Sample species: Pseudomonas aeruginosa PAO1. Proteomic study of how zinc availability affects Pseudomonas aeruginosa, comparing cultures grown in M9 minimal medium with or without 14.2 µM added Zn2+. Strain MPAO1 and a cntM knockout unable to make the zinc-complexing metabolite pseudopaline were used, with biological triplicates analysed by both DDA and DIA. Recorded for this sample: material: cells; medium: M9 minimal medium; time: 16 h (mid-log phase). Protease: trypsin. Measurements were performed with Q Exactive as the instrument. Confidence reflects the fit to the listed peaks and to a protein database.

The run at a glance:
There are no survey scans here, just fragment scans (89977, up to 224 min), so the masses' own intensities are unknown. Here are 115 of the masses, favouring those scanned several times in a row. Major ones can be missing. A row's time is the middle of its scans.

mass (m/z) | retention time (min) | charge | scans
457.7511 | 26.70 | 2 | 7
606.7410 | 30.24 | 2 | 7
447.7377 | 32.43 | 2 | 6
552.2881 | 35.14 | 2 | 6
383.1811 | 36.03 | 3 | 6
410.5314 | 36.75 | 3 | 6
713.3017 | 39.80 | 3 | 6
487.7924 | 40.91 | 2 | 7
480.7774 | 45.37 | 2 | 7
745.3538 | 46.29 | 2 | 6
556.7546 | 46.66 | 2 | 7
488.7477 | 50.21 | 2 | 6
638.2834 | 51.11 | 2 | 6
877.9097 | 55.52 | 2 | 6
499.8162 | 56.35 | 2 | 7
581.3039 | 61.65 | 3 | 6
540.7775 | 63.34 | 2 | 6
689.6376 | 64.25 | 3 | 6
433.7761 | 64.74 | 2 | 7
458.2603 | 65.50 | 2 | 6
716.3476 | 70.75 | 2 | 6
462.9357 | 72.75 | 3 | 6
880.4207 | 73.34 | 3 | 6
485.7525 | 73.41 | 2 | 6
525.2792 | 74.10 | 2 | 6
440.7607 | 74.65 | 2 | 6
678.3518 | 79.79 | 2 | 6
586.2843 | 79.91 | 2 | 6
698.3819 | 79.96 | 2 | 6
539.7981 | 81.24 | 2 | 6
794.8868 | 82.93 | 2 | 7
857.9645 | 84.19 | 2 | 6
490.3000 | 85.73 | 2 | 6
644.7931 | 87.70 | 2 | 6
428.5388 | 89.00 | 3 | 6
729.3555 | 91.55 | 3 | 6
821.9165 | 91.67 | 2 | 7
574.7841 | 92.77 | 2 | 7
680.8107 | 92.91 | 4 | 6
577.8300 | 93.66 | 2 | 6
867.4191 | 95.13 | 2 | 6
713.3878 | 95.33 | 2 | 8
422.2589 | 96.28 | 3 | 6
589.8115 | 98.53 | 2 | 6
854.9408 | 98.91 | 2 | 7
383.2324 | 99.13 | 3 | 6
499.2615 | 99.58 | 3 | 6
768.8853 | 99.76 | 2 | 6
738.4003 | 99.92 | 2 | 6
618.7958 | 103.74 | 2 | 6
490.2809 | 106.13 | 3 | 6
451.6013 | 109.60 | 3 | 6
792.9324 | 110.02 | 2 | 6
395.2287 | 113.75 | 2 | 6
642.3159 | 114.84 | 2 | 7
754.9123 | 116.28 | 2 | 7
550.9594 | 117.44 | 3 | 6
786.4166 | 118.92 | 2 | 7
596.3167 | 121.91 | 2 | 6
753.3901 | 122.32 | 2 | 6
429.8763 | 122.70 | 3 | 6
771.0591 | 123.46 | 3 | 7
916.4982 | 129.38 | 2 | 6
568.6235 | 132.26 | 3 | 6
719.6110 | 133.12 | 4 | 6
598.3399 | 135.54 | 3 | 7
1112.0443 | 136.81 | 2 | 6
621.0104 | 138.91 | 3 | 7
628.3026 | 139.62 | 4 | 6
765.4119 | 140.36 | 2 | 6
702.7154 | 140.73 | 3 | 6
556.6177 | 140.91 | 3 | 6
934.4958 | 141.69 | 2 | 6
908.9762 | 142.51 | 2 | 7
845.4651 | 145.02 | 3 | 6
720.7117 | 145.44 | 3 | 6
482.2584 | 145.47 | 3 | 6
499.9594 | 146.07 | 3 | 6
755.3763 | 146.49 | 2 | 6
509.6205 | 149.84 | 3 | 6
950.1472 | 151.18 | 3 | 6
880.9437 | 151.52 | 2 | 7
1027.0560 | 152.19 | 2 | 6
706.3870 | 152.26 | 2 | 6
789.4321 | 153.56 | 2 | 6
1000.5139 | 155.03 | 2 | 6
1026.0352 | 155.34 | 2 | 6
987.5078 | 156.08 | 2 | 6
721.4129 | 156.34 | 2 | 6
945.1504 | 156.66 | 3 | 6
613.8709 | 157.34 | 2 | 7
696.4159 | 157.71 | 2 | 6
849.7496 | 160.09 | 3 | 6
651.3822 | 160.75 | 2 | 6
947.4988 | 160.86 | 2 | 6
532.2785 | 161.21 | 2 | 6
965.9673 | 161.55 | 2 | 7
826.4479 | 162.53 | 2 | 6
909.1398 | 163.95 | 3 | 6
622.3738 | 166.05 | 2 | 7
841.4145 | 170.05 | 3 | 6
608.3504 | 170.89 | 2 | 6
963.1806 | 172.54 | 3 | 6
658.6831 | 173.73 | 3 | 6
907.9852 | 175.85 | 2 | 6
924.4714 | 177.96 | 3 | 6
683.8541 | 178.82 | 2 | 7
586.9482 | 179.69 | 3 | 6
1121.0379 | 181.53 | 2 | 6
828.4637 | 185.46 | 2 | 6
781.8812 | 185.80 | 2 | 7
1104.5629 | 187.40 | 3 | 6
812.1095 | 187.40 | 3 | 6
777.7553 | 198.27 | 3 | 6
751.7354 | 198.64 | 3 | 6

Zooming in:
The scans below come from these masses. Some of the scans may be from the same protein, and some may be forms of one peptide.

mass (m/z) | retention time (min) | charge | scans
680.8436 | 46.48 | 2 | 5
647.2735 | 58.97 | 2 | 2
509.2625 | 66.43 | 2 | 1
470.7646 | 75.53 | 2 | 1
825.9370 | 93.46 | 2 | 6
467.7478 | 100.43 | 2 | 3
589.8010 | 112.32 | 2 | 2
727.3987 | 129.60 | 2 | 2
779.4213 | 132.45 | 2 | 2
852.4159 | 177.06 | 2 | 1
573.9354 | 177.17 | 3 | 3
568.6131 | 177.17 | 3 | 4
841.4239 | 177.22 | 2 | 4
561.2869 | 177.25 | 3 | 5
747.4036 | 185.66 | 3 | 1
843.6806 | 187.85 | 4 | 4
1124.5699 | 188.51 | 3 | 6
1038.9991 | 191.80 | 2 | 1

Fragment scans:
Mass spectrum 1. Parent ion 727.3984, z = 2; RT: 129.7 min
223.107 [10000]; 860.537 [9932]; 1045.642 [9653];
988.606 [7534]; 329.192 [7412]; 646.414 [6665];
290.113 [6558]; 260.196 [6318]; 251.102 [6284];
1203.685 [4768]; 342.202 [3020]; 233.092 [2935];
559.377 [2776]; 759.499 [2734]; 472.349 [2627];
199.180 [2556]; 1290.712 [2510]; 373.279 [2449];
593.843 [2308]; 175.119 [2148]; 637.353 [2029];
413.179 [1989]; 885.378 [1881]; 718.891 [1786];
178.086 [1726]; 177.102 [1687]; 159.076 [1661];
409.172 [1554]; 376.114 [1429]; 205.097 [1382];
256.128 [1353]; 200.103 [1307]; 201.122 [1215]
Peptide call: YSGTGGATLSSVLLK
Chance of being right: 99%
Source protein: Putative 2C-like protein phosphatase (PA4673.14, C6JW52)
Assignments: 159.076: GT internal, 201.122: LS internal, 223.107: a_2, 233.092: b_2-H2O, 251.102: b_2, 260.196: y_2, 290.113: b_3-H2O, 373.279: y_3, 409.172: b_4, 472.349: y_4, 559.377: y_5, 593.843: y_13-NH3++, 637.353: y_14-NH3++, 646.414: y_6, 718.891: p-NH3++, 759.499: y_7, 860.537: y_8, 988.606: y_10, 1045.642: y_11, 1203.685: y_13, 1290.712: y_14

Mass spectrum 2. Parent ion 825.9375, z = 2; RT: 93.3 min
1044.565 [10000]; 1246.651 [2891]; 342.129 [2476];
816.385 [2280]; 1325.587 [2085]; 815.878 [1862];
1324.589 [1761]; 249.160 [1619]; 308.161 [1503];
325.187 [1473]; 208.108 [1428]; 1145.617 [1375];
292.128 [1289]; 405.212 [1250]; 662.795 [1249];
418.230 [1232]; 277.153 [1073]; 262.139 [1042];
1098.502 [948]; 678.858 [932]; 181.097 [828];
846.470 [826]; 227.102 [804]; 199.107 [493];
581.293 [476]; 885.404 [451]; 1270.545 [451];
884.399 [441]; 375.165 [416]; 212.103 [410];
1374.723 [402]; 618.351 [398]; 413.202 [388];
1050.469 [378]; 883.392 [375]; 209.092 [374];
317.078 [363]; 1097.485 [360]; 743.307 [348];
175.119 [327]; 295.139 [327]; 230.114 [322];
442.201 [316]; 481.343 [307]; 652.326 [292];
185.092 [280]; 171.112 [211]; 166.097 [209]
Peptide call: IYQTTPTEVTQITR
Chance of being right: 99%
Source protein: Putative 2C-like protein phosphatase (PA4673.14, C6JW52)
Assignments: 171.112: TP-CO internal, 175.119: y_1, 181.097: TP-H2O internal, 199.107: TP internal, 212.103: QT-H2O internal, 230.114: QT internal, 249.160: a_2, 277.153: b_2, 292.128: YQ internal, 405.212: b_3, 618.351: y_5, 678.858: y_12-H2O++, 846.470: y_7, 1044.565: y_9, 1145.617: y_10, 1246.651: y_11, 1374.723: y_12
Looks chimeric with: QPVPEDVC[Carbamidomethyl]AAYGVDK (2+), giving 262.139: y_2, 325.187: b_3, 418.230: y_4, 581.293: y_5, 652.326: y_6, 883.392: y_8, 1097.485: y_10

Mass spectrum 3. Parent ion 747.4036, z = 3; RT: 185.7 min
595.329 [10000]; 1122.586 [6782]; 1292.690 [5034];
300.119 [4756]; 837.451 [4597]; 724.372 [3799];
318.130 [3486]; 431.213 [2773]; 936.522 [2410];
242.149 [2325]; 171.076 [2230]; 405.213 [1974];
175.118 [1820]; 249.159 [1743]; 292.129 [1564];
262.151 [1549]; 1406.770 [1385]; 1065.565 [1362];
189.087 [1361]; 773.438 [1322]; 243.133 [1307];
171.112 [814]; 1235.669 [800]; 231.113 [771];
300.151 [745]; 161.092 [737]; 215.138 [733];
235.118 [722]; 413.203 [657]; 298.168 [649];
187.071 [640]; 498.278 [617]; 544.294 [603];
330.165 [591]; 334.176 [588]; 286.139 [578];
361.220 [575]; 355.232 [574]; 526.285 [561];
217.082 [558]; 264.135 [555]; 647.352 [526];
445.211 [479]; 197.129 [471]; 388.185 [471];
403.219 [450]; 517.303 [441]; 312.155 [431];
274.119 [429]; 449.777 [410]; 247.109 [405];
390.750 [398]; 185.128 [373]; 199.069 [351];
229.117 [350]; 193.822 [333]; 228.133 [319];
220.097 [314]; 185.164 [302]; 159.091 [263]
Peptide call: TSELLQYIGIGEVLEPHVSR
Chance of being right: 99%
Source protein: Putative 2C-like protein phosphatase (PA4673.14, C6JW52)
Assignments: 161.092: a_2, 171.076: b_2-H2O, 171.112: IG internal, 175.118: y_1, 187.071: GE internal, 189.087: b_2, 199.069: SE-H2O internal, 215.138: EL-CO internal, 217.082: SE internal, 228.133: GIG internal, 229.117: EV internal, 235.118: PH internal, 242.149: LQ internal, 243.133: EL internal, 262.151: y_2, 264.135: QY-CO internal, 286.139: GEV internal, 292.129: QY internal, 298.168: y_5++, 300.119: b_3-H2O, 312.155: SEL-H2O internal, 318.130: b_3, 330.165: SEL internal, 334.176: YIG internal, 355.232: LLQ internal, 361.220: y_3, 403.219: a_4, 405.213: LQY internal, 413.203: b_4-H2O, 431.213: b_4, 498.278: y_4, 526.285: b_5-H2O, 544.294: b_5, 595.329: y_5, 724.372: y_6, 837.451: y_7, 936.522: y_8, 1065.565: y_9, 1122.586: y_10, 1235.669: y_11, 1292.690: y_12

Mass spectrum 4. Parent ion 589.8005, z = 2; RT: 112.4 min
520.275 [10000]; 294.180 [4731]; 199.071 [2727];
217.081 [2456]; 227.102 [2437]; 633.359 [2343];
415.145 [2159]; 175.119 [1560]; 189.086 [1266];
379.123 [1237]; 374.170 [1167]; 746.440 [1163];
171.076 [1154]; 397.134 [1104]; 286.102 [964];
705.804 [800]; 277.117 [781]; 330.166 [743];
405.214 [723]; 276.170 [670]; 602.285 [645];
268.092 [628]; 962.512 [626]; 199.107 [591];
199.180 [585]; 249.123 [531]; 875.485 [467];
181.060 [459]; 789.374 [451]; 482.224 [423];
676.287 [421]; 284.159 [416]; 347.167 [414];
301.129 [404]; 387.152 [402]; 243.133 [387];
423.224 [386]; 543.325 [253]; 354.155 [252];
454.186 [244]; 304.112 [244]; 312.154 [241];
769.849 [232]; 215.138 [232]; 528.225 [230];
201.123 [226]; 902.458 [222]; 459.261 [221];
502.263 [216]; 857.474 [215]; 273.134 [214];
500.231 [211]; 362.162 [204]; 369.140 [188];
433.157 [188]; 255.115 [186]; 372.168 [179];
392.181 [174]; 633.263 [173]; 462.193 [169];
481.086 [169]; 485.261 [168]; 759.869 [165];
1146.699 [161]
Peptide call: ESSEIIPEFK
Chance of being right: 99%
Source protein: Putative 2C-like protein phosphatase (PA4673.14, C6JW52)
Assignments: 189.086: a_2, 199.071: b_2-H2O, 199.107: PE-CO internal, 215.138: EI-CO internal, 217.081: b_2, 227.102: PE internal, 243.133: EI internal, 249.123: EF-CO internal, 276.170: y_2-H2O, 277.117: EF internal, 286.102: b_3-H2O, 294.180: y_2, 304.112: b_3, 312.154: SEI-H2O internal, 330.166: SEI internal, 374.170: PEF internal, 405.214: y_3-H2O, 415.145: b_4-H2O, 423.224: y_3, 433.157: b_4, 502.263: y_4-H2O, 520.275: y_4, 528.225: b_5-H2O, 633.359: y_5, 746.440: y_6, 857.474: y_7-H2O, 875.485: y_7, 962.512: y_8

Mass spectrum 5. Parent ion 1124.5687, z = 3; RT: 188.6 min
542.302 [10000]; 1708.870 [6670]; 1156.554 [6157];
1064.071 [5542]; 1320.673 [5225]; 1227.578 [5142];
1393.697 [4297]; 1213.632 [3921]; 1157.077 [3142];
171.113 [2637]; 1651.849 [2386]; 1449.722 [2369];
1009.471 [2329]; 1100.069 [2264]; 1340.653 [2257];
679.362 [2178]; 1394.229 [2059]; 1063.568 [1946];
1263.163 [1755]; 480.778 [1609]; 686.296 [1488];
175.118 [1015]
Peptide call: AVEGTQFDVLNDVFKGPTLIAFSNEHPGAAAR
Chance of being right: 90%
Source protein: Large ribosomal subunit protein uL10 (rplJ, Q9HWC7)
Assignments: 171.113: b_2, 175.118: y_1, 542.302: y_6, 679.362: y_7, 1009.471: y_10, 1064.071: b_20-H2O++, 1100.069: b_21-NH3++, 1156.554: y_11, 1227.578: y_12, 1340.653: y_13, 1393.697: y_26++, 1651.849: y_16, 1708.870: y_17

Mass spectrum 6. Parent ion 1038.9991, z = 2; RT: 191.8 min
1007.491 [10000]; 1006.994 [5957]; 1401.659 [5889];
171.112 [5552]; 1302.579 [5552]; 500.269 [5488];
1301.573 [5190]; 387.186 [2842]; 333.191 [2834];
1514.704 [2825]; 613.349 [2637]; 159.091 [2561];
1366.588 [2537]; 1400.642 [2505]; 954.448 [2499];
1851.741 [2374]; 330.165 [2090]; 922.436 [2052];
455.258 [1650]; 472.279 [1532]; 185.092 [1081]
Peptide call: no confident match

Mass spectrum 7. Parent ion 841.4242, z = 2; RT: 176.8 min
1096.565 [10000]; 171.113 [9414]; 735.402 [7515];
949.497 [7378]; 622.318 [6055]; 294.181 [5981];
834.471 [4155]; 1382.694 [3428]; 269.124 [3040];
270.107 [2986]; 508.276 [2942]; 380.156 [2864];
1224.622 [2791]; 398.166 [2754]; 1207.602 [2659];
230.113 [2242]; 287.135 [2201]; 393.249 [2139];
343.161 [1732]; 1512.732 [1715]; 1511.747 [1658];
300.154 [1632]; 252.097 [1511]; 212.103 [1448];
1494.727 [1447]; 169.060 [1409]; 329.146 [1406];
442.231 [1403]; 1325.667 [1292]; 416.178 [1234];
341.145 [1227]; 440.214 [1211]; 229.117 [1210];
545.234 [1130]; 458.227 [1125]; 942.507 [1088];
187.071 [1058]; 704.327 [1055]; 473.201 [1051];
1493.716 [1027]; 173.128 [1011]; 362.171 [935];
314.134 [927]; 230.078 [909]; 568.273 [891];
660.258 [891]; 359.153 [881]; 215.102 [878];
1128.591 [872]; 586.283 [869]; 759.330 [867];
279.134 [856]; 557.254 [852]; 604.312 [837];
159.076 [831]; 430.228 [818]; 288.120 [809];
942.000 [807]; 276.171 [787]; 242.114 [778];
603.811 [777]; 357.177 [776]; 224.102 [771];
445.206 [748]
Peptide call: AVEGTQFDVLNDVFK
Chance of being right: 99%
Source protein: Large ribosomal subunit protein uL10 (rplJ, Q9HWC7)
Assignments: 159.076: GT internal, 169.060: EG-H2O internal, 171.113: b_2, 187.071: EG internal, 212.103: TQ-H2O internal, 215.102: DV internal, 229.117: VE internal, 230.078: ND internal, 230.113: TQ internal, 269.124: GTQ-H2O internal, 270.107: EGT-H2O internal, 276.171: y_2-H2O, 287.135: GTQ internal, 288.120: EGT internal, 294.181: y_2, 300.154: b_3, 329.146: NDV internal, 343.161: LND internal, 357.177: b_4, 362.171: FDV internal, 393.249: y_3, 416.178: EGTQ internal, 430.228: a_5, 440.214: b_5-H2O, 442.231: DVLN internal, 458.227: b_5, 508.276: y_4, 568.273: b_6-H2O, 586.283: b_6, 603.811: y_10-H2O++, 604.312: y_5-H2O, 622.318: y_5, 735.402: y_6, 834.471: y_7, 949.497: y_8, 1096.565: y_9, 1207.602: y_10-NH3, 1224.622: y_10, 1325.667: y_11, 1382.694: y_12, 1493.716: y_13-H2O, 1494.727: y_13-H2O isotope, 1511.747: y_13

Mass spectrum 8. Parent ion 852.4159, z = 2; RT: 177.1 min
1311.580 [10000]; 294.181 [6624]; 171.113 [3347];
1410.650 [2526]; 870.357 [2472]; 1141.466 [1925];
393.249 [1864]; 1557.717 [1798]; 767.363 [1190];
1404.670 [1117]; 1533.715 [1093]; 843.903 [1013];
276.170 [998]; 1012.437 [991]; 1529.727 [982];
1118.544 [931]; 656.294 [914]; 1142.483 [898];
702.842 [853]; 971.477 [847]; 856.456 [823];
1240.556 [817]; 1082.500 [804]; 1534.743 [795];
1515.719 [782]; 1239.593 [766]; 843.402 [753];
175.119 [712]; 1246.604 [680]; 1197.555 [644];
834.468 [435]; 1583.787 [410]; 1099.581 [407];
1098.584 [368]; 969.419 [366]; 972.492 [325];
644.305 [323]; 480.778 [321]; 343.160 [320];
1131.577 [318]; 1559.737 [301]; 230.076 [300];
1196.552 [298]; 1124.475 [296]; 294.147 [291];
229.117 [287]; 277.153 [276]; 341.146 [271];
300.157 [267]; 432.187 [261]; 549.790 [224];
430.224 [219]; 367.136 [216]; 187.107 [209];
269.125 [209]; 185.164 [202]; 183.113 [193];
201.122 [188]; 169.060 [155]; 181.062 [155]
Against scan 7, this peptide measures about 21.98 Da heavier. Recurring here: scan 7's b_2, b_3, y_2, y_3 and y_7. Moved by the same mass: scan 7's y_8 to 971.477, y_9 to 1118.544, y_10 to 1246.604, y_12 to 1404.670, y_13 to 1533.715.
Peptide call: AVEGTQFDVLNDVFK + a sodium ion in place of a proton (+21.982 Da) (site open)
Chance of being right: 90%
Source protein: Large ribosomal subunit protein uL10 (rplJ, Q9HWC7)
Assignments: 171.113: b_2, 201.122: VE-CO internal, 229.117: VE internal, 230.076: ND internal, 276.170: y_2-H2O, 277.153: y_2-NH3, 294.181: y_2, 300.157: b_3, 343.160: LND internal, 393.249: y_3, 702.842: y_12++, 767.363: y_13++, 834.468: y_7, 843.402: p-H2O++, 843.903: p-NH3++, 870.357: b_8, 969.419: b_9, 971.477: y_8, 1082.500: b_10, 1118.544: y_9, 1196.552: b_11, 1246.604: y_10, 1311.580: b_12, 1404.670: y_12, 1410.650: b_13, 1515.719: y_13-H2O, 1529.727: a_14, 1533.715: y_13, 1557.717: b_14

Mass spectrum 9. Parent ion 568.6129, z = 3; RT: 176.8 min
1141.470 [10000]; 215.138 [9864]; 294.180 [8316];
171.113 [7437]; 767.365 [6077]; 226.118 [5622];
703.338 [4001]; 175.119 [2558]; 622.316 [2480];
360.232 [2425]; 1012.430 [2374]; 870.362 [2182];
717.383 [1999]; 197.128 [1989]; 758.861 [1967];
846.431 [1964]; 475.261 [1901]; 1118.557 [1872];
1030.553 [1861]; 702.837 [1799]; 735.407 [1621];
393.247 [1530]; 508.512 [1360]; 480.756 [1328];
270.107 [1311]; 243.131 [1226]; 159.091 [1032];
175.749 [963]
The same neutral mass as scan 8, in a different charge state and at about the same time. The peaks in common include that scan's b_2, b_8, y_2, y_3, y_9, y_12++ and y_13++.
Peptide call: AVEGTQFDVLNDVFK with a sodium ion in place of a proton (+21.982 Da) (unlocalised)
Chance of being right: 90%
Source protein: Large ribosomal subunit protein uL10 (rplJ, Q9HWC7)
Assignments: 171.113: b_2, 197.128: y_3++, 294.180: y_2, 393.247: y_3, 622.316: y_5, 702.837: y_12++, 717.383: y_6-H2O, 735.407: y_6, 758.861: y_13-NH3++, 767.365: y_13++, 870.362: b_8, 1118.557: y_9

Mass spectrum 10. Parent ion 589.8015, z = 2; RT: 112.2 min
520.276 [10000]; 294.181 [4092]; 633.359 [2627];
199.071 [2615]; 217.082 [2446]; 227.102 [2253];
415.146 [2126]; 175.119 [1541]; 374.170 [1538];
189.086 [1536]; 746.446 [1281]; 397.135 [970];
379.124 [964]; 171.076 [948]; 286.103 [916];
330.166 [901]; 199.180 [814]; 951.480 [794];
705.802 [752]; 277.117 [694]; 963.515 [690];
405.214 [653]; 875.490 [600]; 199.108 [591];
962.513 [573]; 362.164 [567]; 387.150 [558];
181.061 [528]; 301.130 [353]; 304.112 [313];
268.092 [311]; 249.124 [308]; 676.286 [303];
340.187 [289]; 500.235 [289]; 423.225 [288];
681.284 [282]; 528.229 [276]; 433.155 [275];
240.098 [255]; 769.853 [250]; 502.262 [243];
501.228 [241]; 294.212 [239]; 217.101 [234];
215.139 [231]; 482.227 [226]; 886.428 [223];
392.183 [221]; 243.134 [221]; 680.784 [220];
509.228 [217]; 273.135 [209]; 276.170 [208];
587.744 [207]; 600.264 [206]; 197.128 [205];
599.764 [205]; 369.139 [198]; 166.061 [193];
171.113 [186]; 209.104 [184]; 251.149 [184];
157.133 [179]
The same precursor as scan 4 and at about the same time. Shared peaks include that scan's b_4, y_2, y_3, y_4, y_5, y_6, y_7 and y_8.
Peptide call: ESSEIIPEFK
Chance of being right: 99%
Source protein: Putative 2C-like protein phosphatase (PA4673.14, C6JW52)
Assignments: 189.086: a_2, 199.071: b_2-H2O, 199.108: PE-CO internal, 215.139: EI-CO internal, 217.082: b_2, 227.102: PE internal, 243.134: EI internal, 249.124: EF-CO internal, 276.170: y_2-H2O, 277.117: EF internal, 286.103: b_3-H2O, 294.181: y_2, 304.112: b_3, 330.166: SEI internal, 340.187: IPE internal, 374.170: PEF internal, 405.214: y_3-H2O, 415.146: b_4-H2O, 423.225: y_3, 433.155: b_4, 502.262: y_4-H2O, 520.276: y_4, 528.229: b_5-H2O, 633.359: y_5, 746.446: y_6, 875.490: y_7, 962.513: y_8, 963.515: y_8 isotope

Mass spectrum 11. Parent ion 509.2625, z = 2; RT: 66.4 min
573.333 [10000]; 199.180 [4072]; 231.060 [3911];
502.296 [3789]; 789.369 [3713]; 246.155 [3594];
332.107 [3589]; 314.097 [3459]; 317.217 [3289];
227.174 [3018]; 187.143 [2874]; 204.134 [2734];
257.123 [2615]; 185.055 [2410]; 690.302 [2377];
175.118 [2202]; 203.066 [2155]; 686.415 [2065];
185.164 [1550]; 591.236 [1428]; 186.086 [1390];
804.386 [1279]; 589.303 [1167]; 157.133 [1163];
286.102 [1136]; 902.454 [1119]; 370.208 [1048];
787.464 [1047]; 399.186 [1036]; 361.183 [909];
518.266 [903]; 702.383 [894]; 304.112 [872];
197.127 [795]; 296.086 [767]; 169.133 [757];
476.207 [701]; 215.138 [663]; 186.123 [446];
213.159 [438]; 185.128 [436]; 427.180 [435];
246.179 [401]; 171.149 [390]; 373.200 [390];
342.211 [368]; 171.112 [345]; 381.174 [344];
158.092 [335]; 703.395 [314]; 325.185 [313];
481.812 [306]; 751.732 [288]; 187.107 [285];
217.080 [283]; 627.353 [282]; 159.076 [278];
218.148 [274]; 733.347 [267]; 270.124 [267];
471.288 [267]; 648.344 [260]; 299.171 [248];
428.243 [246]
Peptide call: DDTIAGQLGK
Chance of being right: 99%
Source protein: Putative 2C-like protein phosphatase (PA4673.14, C6JW52)
Assignments: 157.133: IA-CO internal, 158.092: GQ-CO internal, 171.112: LG internal, 185.128: IA internal, 186.086: GQ internal, 186.123: y_2-H2O, 187.107: y_2-NH3, 187.143: TI-CO internal, 197.127: TI-H2O internal, 203.066: a_2, 204.134: y_2, 215.138: TI internal, 217.080: DT internal, 231.060: b_2, 257.123: AGQ internal, 299.171: GQL internal, 304.112: a_3, 314.097: b_3-H2O, 317.217: y_3, 332.107: b_3, 370.208: IAGQ internal, 427.180: b_4-H2O, 502.296: y_5, 573.333: y_6, 686.415: y_7, 787.464: y_8
Looks chimeric with: ILVVDDDAR (2+), giving 175.118: y_1, 227.174: b_2, 246.155: y_2, 361.183: y_3, 476.207: y_4, 591.236: y_5, 690.302: y_6, 789.369: y_7, 902.454: y_8

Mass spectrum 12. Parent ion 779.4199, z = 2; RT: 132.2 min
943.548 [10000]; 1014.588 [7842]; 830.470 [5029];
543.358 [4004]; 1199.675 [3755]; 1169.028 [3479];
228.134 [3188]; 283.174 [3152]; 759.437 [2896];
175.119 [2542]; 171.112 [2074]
Peptide call: VAGMNAALATDVGIVR
Chance of being right: 90%
Source protein: Putative 2C-like protein phosphatase (PA4673.14, C6JW52)
Assignments: 171.112: b_2, 175.119: y_1, 228.134: b_3, 543.358: y_5, 759.437: y_7, 830.470: y_8, 943.548: y_9, 1014.588: y_10, 1199.675: y_12

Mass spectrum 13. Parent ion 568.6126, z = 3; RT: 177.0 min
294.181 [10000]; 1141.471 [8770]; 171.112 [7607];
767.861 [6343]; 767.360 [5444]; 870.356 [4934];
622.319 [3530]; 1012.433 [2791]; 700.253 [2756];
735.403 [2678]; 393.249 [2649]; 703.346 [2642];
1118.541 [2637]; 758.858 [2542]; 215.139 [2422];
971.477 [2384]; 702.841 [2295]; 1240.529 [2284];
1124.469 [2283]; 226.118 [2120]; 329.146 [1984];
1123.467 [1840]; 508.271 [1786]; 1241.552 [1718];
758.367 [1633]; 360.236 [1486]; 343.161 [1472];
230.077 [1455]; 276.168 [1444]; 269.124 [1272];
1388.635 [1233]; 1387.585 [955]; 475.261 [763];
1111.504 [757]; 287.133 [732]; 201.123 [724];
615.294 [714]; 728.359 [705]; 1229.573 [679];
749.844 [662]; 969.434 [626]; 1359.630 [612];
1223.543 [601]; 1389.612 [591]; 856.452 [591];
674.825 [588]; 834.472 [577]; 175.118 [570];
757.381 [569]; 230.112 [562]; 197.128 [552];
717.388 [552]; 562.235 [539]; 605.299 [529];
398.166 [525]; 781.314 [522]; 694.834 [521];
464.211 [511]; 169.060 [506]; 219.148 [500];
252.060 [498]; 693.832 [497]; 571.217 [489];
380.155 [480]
The same precursor as scan 9 and at about the same time. Shared peaks include scan 9's y_2, y_3, y_3++, y_5, y_6, y_9, y_12++ and y_13++.
Peptide call: AVEGTQFDVLNDVFK + a sodium ion in place of a proton (+21.982 Da) (site open)
Chance of being right: 90%
Source protein: Large ribosomal subunit protein uL10 (rplJ, Q9HWC7)
Assignments: 171.112: b_2, 197.128: y_3++, 230.077: ND internal, 230.112: TQ internal, 269.124: GTQ-H2O internal, 276.168: y_2-H2O, 287.133: GTQ internal, 294.181: y_2, 329.146: NDV internal, 343.161: LND internal, 393.249: y_3, 464.211: D[Cation:Na]VLN internal, 508.271: y_4, 605.299: y_5-NH3, 615.294: y_10-NH3++, 622.319: y_5, 693.832: y_12-H2O++, 702.841: y_12++, 703.346: y_12++ isotope, 717.388: y_6-H2O, 735.403: y_6, 758.367: y_13-H2O++, 758.858: y_13-NH3++, 767.360: y_13++, 767.861: y_13++ isotope, 834.472: y_7, 870.356: b_8, 969.434: b_9, 971.477: y_8, 1118.541: y_9, 1229.573: y_10-NH3

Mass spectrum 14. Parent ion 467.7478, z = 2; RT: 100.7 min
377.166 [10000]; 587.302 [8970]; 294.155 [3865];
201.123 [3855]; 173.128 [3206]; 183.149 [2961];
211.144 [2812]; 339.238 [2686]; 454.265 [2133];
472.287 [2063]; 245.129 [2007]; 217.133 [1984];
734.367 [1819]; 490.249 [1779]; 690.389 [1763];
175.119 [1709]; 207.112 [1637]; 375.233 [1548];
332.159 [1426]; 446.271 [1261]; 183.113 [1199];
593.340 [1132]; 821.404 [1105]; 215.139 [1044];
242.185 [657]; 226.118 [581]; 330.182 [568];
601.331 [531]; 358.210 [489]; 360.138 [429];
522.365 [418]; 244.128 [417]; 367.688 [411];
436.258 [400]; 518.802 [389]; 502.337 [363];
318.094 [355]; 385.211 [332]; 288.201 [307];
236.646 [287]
Peptide call: ISFPIKDD
Chance of being right: 99%
Source protein: Putative 2C-like protein phosphatase (PA4673.14, C6JW52)
Assignments: 173.128: a_2, 183.113: b_2-H2O, 183.149: PI-CO internal, 201.123: b_2, 211.144: PI internal, 217.133: FP-CO internal, 242.185: IK internal, 244.128: KD internal, 245.129: FP internal, 294.155: y_5++, 330.182: b_3-H2O, 332.159: SFP internal, 339.238: PIK internal, 358.210: FPI internal, 360.138: y_3-NH3, 367.688: y_6++, 377.166: y_3, 454.265: PIKD internal, 490.249: y_4, 587.302: y_5, 734.367: y_6, 821.404: y_7

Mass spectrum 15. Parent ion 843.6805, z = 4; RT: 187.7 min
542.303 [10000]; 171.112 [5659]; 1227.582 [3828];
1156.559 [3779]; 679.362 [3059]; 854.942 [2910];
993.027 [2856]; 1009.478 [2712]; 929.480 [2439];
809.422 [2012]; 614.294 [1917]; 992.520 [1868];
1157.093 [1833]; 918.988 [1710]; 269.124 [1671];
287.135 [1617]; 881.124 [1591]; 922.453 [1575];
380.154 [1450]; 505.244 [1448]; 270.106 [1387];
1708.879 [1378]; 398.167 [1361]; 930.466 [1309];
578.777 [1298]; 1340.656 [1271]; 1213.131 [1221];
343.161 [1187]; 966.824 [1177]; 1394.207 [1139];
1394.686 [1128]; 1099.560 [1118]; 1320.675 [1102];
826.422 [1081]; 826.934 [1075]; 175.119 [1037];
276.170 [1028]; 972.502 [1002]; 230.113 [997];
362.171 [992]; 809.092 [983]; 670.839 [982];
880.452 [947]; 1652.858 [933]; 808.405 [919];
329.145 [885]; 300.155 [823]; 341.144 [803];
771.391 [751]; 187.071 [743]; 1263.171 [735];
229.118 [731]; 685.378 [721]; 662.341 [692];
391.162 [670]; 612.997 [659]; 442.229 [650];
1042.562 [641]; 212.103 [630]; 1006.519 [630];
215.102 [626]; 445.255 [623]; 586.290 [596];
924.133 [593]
Same neutral mass as scan 5, in a different charge state. Shared peaks include scan 5's y_1, y_6, y_7, y_10, y_11, y_12, y_13 and y_17.
Peptide call: AVEGTQFDVLNDVFKGPTLIAFSNEHPGAAAR
Chance of being right: 99%
Source protein: Large ribosomal subunit protein uL10 (rplJ, Q9HWC7)
Assignments: 171.112: b_2, 175.119: y_1, 187.071: EG internal, 212.103: TQ-H2O internal, 215.102: DV internal, 229.118: VE internal, 230.113: TQ internal, 269.124: GTQ-H2O internal, 276.170: FK internal, 287.135: GTQ internal, 300.155: b_3, 329.145: NDV internal, 343.161: LND internal, 362.171: FDV internal, 391.162: QFD internal, 442.229: DVLN internal, 445.255: y_5, 505.244: y_10++, 542.303: y_6, 578.777: y_11++, 612.997: y_18+++, 614.294: y_12++, 662.341: y_7-NH3, 670.839: y_13++, 679.362: y_7, 771.391: y_22+++, 808.405: y_8, 809.092: y_23+++, 809.422: y_23+++ isotope, 826.422: y_16++, 854.942: y_17++, 880.452: y_25+++, 918.988: y_18++, 922.453: y_9, 929.480: y_26+++, 992.520: y_19++, 993.027: y_19++ isotope, 1009.478: y_10, 1099.560: y_21++, 1156.559: y_11, 1213.131: y_23++, 1227.582: y_12, 1340.656: y_13, 1708.879: y_17

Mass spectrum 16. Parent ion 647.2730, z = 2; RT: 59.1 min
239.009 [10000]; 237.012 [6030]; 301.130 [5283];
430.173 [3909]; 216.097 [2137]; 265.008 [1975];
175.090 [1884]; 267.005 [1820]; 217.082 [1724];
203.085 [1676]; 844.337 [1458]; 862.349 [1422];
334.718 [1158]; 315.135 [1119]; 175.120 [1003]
Peptide call: YHEMDVSPTNT
Chance of being right: 75%
Source protein: Lysine-specific permease (lysP, Q9HVG3), if the peptide is right
Assignments: 216.097: y_2-H2O, 217.082: y_2-NH3, 301.130: b_2, 430.173: b_3, 844.337: b_7-H2O, 862.349: b_7

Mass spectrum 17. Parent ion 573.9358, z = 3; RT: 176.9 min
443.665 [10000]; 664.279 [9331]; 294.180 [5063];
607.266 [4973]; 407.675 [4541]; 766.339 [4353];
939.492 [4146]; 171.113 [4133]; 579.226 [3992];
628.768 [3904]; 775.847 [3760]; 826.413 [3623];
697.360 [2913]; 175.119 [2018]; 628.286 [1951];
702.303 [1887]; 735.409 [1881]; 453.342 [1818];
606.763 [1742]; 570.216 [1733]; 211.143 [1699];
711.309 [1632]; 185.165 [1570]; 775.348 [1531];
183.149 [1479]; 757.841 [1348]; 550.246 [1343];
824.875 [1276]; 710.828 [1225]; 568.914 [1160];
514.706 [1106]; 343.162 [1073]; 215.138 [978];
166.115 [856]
Peptide call: AVEGTQFDVLNDVFK plus a calcium ion in place of two protons (+37.947 Da), site not determined
Chance of being right: 40%
Source protein: Large ribosomal subunit protein uL10 (rplJ, Q9HWC7), if the peptide is right
Assignments: 171.113: b_2, 294.180: y_2, 343.162: LND internal, 702.303: y_12-NH3++, 710.828: y_12++, 735.409: y_6, 766.339: y_13-H2O++, 775.348: y_13++, 824.875: y_14++

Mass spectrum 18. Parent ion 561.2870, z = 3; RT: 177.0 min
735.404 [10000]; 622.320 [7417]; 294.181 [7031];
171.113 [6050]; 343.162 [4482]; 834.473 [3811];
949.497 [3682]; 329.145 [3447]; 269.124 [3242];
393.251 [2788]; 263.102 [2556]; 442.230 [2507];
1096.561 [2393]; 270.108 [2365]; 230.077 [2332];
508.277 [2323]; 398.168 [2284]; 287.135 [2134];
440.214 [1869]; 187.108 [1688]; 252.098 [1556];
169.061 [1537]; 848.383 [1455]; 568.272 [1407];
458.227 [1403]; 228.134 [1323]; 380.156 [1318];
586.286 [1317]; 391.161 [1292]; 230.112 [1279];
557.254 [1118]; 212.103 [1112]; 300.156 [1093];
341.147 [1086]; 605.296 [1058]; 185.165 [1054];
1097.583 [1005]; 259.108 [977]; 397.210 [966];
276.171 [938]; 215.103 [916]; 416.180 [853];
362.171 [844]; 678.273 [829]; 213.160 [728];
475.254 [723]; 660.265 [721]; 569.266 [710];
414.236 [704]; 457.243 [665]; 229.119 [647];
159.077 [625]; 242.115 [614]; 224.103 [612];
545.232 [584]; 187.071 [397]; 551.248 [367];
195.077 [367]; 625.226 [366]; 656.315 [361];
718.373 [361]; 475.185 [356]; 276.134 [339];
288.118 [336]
Same neutral mass as scan 7, in a different charge state and at about the same time. The peaks in common include scan 7's y_2, y_3, y_4, y_5, y_6, y_7, y_8 and y_9.
Peptide call: AVEGTQFDVLNDVFK
Chance of being right: 99%
Source protein: Large ribosomal subunit protein uL10 (rplJ, Q9HWC7)
Assignments: 159.077: GT internal, 169.061: EG-H2O internal, 171.113: b_2, 185.165: VL-CO internal, 187.071: EG internal, 187.108: DV-CO internal, 212.103: TQ-H2O internal, 213.160: VL internal, 215.103: DV internal, 228.134: LN internal, 229.119: VE internal, 230.077: ND internal, 230.112: TQ internal, 263.102: FD internal, 269.124: GTQ-H2O internal, 270.108: EGT-H2O internal, 276.134: QF internal, 276.171: y_2-H2O, 287.135: GTQ internal, 288.118: EGT internal, 294.181: y_2, 300.156: b_3, 329.145: NDV internal, 343.162: LND internal, 362.171: FDV internal, 391.161: QFD internal, 393.251: y_3, 416.180: EGTQ internal, 440.214: b_5-H2O, 442.230: DVLN internal, 458.227: b_5, 475.254: y_8++, 508.277: y_4, 568.272: b_6-H2O, 586.286: b_6, 605.296: y_5-NH3, 622.320: y_5, 718.373: y_6-NH3, 735.404: y_6, 834.473: y_7, 848.383: b_8, 949.497: y_8, 1096.561: y_9

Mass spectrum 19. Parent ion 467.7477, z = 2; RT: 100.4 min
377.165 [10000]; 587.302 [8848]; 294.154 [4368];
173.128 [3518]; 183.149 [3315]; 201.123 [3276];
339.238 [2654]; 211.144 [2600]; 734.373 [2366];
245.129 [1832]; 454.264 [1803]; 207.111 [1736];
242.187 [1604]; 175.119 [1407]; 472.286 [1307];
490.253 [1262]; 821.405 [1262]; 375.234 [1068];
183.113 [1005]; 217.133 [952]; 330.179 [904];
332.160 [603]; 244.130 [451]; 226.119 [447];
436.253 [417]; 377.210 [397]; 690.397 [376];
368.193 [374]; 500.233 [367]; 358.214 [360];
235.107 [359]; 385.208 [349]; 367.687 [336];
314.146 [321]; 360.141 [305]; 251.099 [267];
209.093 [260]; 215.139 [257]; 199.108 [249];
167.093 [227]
Same precursor as scan 14 and at about the same time. The peaks in common include that scan's b_2, y_3, y_4, y_5, y_5++, y_6, y_6++ and y_7.
Peptide call: ISFPIKDD
Chance of being right: 99%
Source protein: Putative 2C-like protein phosphatase (PA4673.14, C6JW52)
Assignments: 173.128: a_2, 183.113: b_2-H2O, 183.149: PI-CO internal, 201.123: b_2, 207.111: SF-CO internal, 211.144: PI internal, 217.133: FP-CO internal, 235.107: SF internal, 242.187: IK internal, 244.130: KD internal, 245.129: FP internal, 294.154: y_5++, 314.146: SFP-H2O internal, 330.179: b_3-H2O, 332.160: SFP internal, 339.238: PIK internal, 358.214: FPI internal, 360.141: y_3-NH3, 367.687: y_6++, 377.165: y_3, 454.264: PIKD internal, 490.253: y_4, 587.302: y_5, 734.373: y_6, 821.405: y_7

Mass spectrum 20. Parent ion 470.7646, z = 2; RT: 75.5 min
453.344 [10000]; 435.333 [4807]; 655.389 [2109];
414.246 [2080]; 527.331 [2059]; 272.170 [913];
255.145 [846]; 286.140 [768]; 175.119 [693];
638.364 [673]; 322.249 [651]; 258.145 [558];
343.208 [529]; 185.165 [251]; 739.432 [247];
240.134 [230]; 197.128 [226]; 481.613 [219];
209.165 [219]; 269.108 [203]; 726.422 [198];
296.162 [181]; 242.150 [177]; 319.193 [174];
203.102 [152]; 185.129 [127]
Peptide call: DGIQLAAPR
Chance of being right: 99%
Source protein: Ribosomal RNA small subunit methyltransferase B (rsmB, Q9I7A9)
Assignments: 175.119: y_1, 240.134: AAP internal, 255.145: y_2-NH3, 258.145: a_3, 272.170: y_2, 286.140: b_3, 343.208: y_3, 414.246: y_4, 527.331: y_5, 638.364: y_6-NH3, 655.389: y_6

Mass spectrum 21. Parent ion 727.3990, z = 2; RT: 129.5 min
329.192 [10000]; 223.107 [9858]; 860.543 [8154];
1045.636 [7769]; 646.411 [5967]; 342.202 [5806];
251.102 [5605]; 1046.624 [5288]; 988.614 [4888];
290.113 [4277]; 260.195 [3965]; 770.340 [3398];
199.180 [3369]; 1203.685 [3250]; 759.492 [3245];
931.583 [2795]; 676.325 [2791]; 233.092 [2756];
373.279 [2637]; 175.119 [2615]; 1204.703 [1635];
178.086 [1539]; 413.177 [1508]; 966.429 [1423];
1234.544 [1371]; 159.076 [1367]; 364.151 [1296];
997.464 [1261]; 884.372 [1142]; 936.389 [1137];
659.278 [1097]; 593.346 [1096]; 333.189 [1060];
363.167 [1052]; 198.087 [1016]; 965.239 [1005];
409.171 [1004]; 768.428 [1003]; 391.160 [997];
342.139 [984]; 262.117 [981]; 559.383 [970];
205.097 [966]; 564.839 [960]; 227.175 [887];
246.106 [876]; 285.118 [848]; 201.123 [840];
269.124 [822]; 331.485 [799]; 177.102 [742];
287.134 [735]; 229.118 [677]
The same precursor as scan 1 and at about the same time. The peaks in common include scan 1's y_3, y_5, y_6, y_7, y_8, y_10, y_11 and y_13.
Peptide call: YSGTGGATLSSVLLK
Chance of being right: 99%
Source protein: Putative 2C-like protein phosphatase (PA4673.14, C6JW52)
Assignments: 159.076: GT internal, 199.180: LL-CO internal, 201.123: LS internal, 223.107: a_2, 227.175: LL internal, 233.092: b_2-H2O, 246.106: SGT internal, 251.102: b_2, 260.195: y_2, 287.134: TGGA internal, 290.113: b_3-H2O, 373.279: y_3, 391.160: b_4-H2O, 409.171: b_4, 559.383: y_5, 564.839: y_12-H2O++, 593.346: y_13-H2O++, 646.411: y_6, 759.492: y_7, 860.543: y_8, 931.583: y_9, 988.614: y_10, 1045.636: y_11, 1203.685: y_13

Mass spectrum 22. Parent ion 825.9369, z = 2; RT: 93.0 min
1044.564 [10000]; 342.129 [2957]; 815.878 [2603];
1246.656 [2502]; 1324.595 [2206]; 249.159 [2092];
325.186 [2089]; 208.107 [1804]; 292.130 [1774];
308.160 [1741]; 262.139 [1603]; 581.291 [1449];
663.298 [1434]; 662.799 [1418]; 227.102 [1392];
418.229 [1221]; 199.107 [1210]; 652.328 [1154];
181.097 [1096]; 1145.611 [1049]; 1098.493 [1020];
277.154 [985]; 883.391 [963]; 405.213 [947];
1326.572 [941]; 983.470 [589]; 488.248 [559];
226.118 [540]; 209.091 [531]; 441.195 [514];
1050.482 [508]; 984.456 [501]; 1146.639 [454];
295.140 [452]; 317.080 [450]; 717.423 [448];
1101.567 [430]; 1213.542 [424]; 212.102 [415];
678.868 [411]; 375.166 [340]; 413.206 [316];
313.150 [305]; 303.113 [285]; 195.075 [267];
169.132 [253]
Same precursor as scan 2 and at about the same time. The peaks in common include scan 2's b_2, b_3, y_9, y_10 and y_11.
Peptide call: IYQTTPTEVTQITR
Chance of being right: 90%
Source protein: Putative 2C-like protein phosphatase (PA4673.14, C6JW52)
Assignments: 249.159: a_2, 277.154: b_2, 405.213: b_3, 488.248: b_4-H2O, 717.423: y_6, 1044.564: y_9, 1145.611: y_10, 1246.656: y_11
Looks chimeric with: QPVPEDVC[Carbamidomethyl]AAYGVDK (2+), giving 226.118: b_2, 262.139: y_2, 325.186: b_3, 418.229: y_4, 581.291: y_5, 652.328: y_6, 883.391: y_8

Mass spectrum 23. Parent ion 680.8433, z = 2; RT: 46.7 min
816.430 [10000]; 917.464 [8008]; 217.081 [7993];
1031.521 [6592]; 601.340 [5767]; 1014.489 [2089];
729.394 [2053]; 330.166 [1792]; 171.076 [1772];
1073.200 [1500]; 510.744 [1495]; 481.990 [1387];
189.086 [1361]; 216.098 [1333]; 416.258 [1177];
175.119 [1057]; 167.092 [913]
Peptide call: TDLNTSQGQQLR
Chance of being right: 99%
Source protein: Lysine-specific permease (lysP, Q9HVG3)
Assignments: 175.119: y_1, 189.086: a_2, 216.098: NT internal, 217.081: b_2, 330.166: b_3, 416.258: y_3, 601.340: y_5, 729.394: y_6, 816.430: y_7, 1014.489: y_9-NH3, 1031.521: y_9

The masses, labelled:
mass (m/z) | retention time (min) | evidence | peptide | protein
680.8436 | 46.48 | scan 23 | TDLNTSQGQQLR | lysP
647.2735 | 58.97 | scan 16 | YHEMDVSPTNT (uncertain) | lysP, if the peptide is right
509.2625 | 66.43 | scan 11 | DDTIAGQLGK | Putative 2C-like protein phosphatase (C6JW52)
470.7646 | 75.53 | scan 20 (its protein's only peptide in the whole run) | DGIQLAAPR | rsmB (rests on one peptide)
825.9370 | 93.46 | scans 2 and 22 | IYQTTPTEVTQITR | Putative 2C-like protein phosphatase (C6JW52)
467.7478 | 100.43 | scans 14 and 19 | ISFPIKDD | Putative 2C-like protein phosphatase (C6JW52)
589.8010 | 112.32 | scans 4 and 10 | ESSEIIPEFK | Putative 2C-like protein phosphatase (C6JW52)
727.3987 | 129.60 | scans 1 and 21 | YSGTGGATLSSVLLK | Putative 2C-like protein phosphatase (C6JW52)
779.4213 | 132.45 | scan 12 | VAGMNAALATDVGIVR | Putative 2C-like protein phosphatase (C6JW52)
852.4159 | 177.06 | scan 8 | AVEGTQFDVLNDVFK, carrying a sodium ion in place of a proton (+21.982 Da) at an undetermined site | rplJ
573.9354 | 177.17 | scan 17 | AVEGTQFDVLNDVFK plus a calcium ion in place of two protons (+37.947 Da), site not determined (only a guess) | rplJ, if the peptide is right
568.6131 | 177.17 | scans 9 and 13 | AVEGTQFDVLNDVFK + a sodium ion in place of a proton (+21.982 Da) (site open) | rplJ
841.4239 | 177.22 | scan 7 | AVEGTQFDVLNDVFK | rplJ
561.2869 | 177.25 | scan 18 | AVEGTQFDVLNDVFK | rplJ
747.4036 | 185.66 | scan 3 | TSELLQYIGIGEVLEPHVSR | Putative 2C-like protein phosphatase (C6JW52)
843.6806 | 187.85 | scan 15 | AVEGTQFDVLNDVFKGPTLIAFSNEHPGAAAR | rplJ
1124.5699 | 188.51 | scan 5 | AVEGTQFDVLNDVFKGPTLIAFSNEHPGAAAR | rplJ
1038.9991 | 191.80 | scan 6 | unknown | -

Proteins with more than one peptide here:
- Scans 1, 2, 3, 4, 10, 11, 12, 14, 19, 21 and 22: 7 peptides of Putative 2C-like protein phosphatase (PA4673.14, C6JW52). These scans cover residues 30-45, 124-138, 153-176, 184-203, 340-349 and 358-365 of its 365 residues.
- Scans 5, 7, 8, 9, 13, 15 and 18: 2 peptides of Large ribosomal subunit protein uL10 (rplJ, Q9HWC7). These scans cover residues 63-94 of its 166 residues. Scan 17 may belong here too.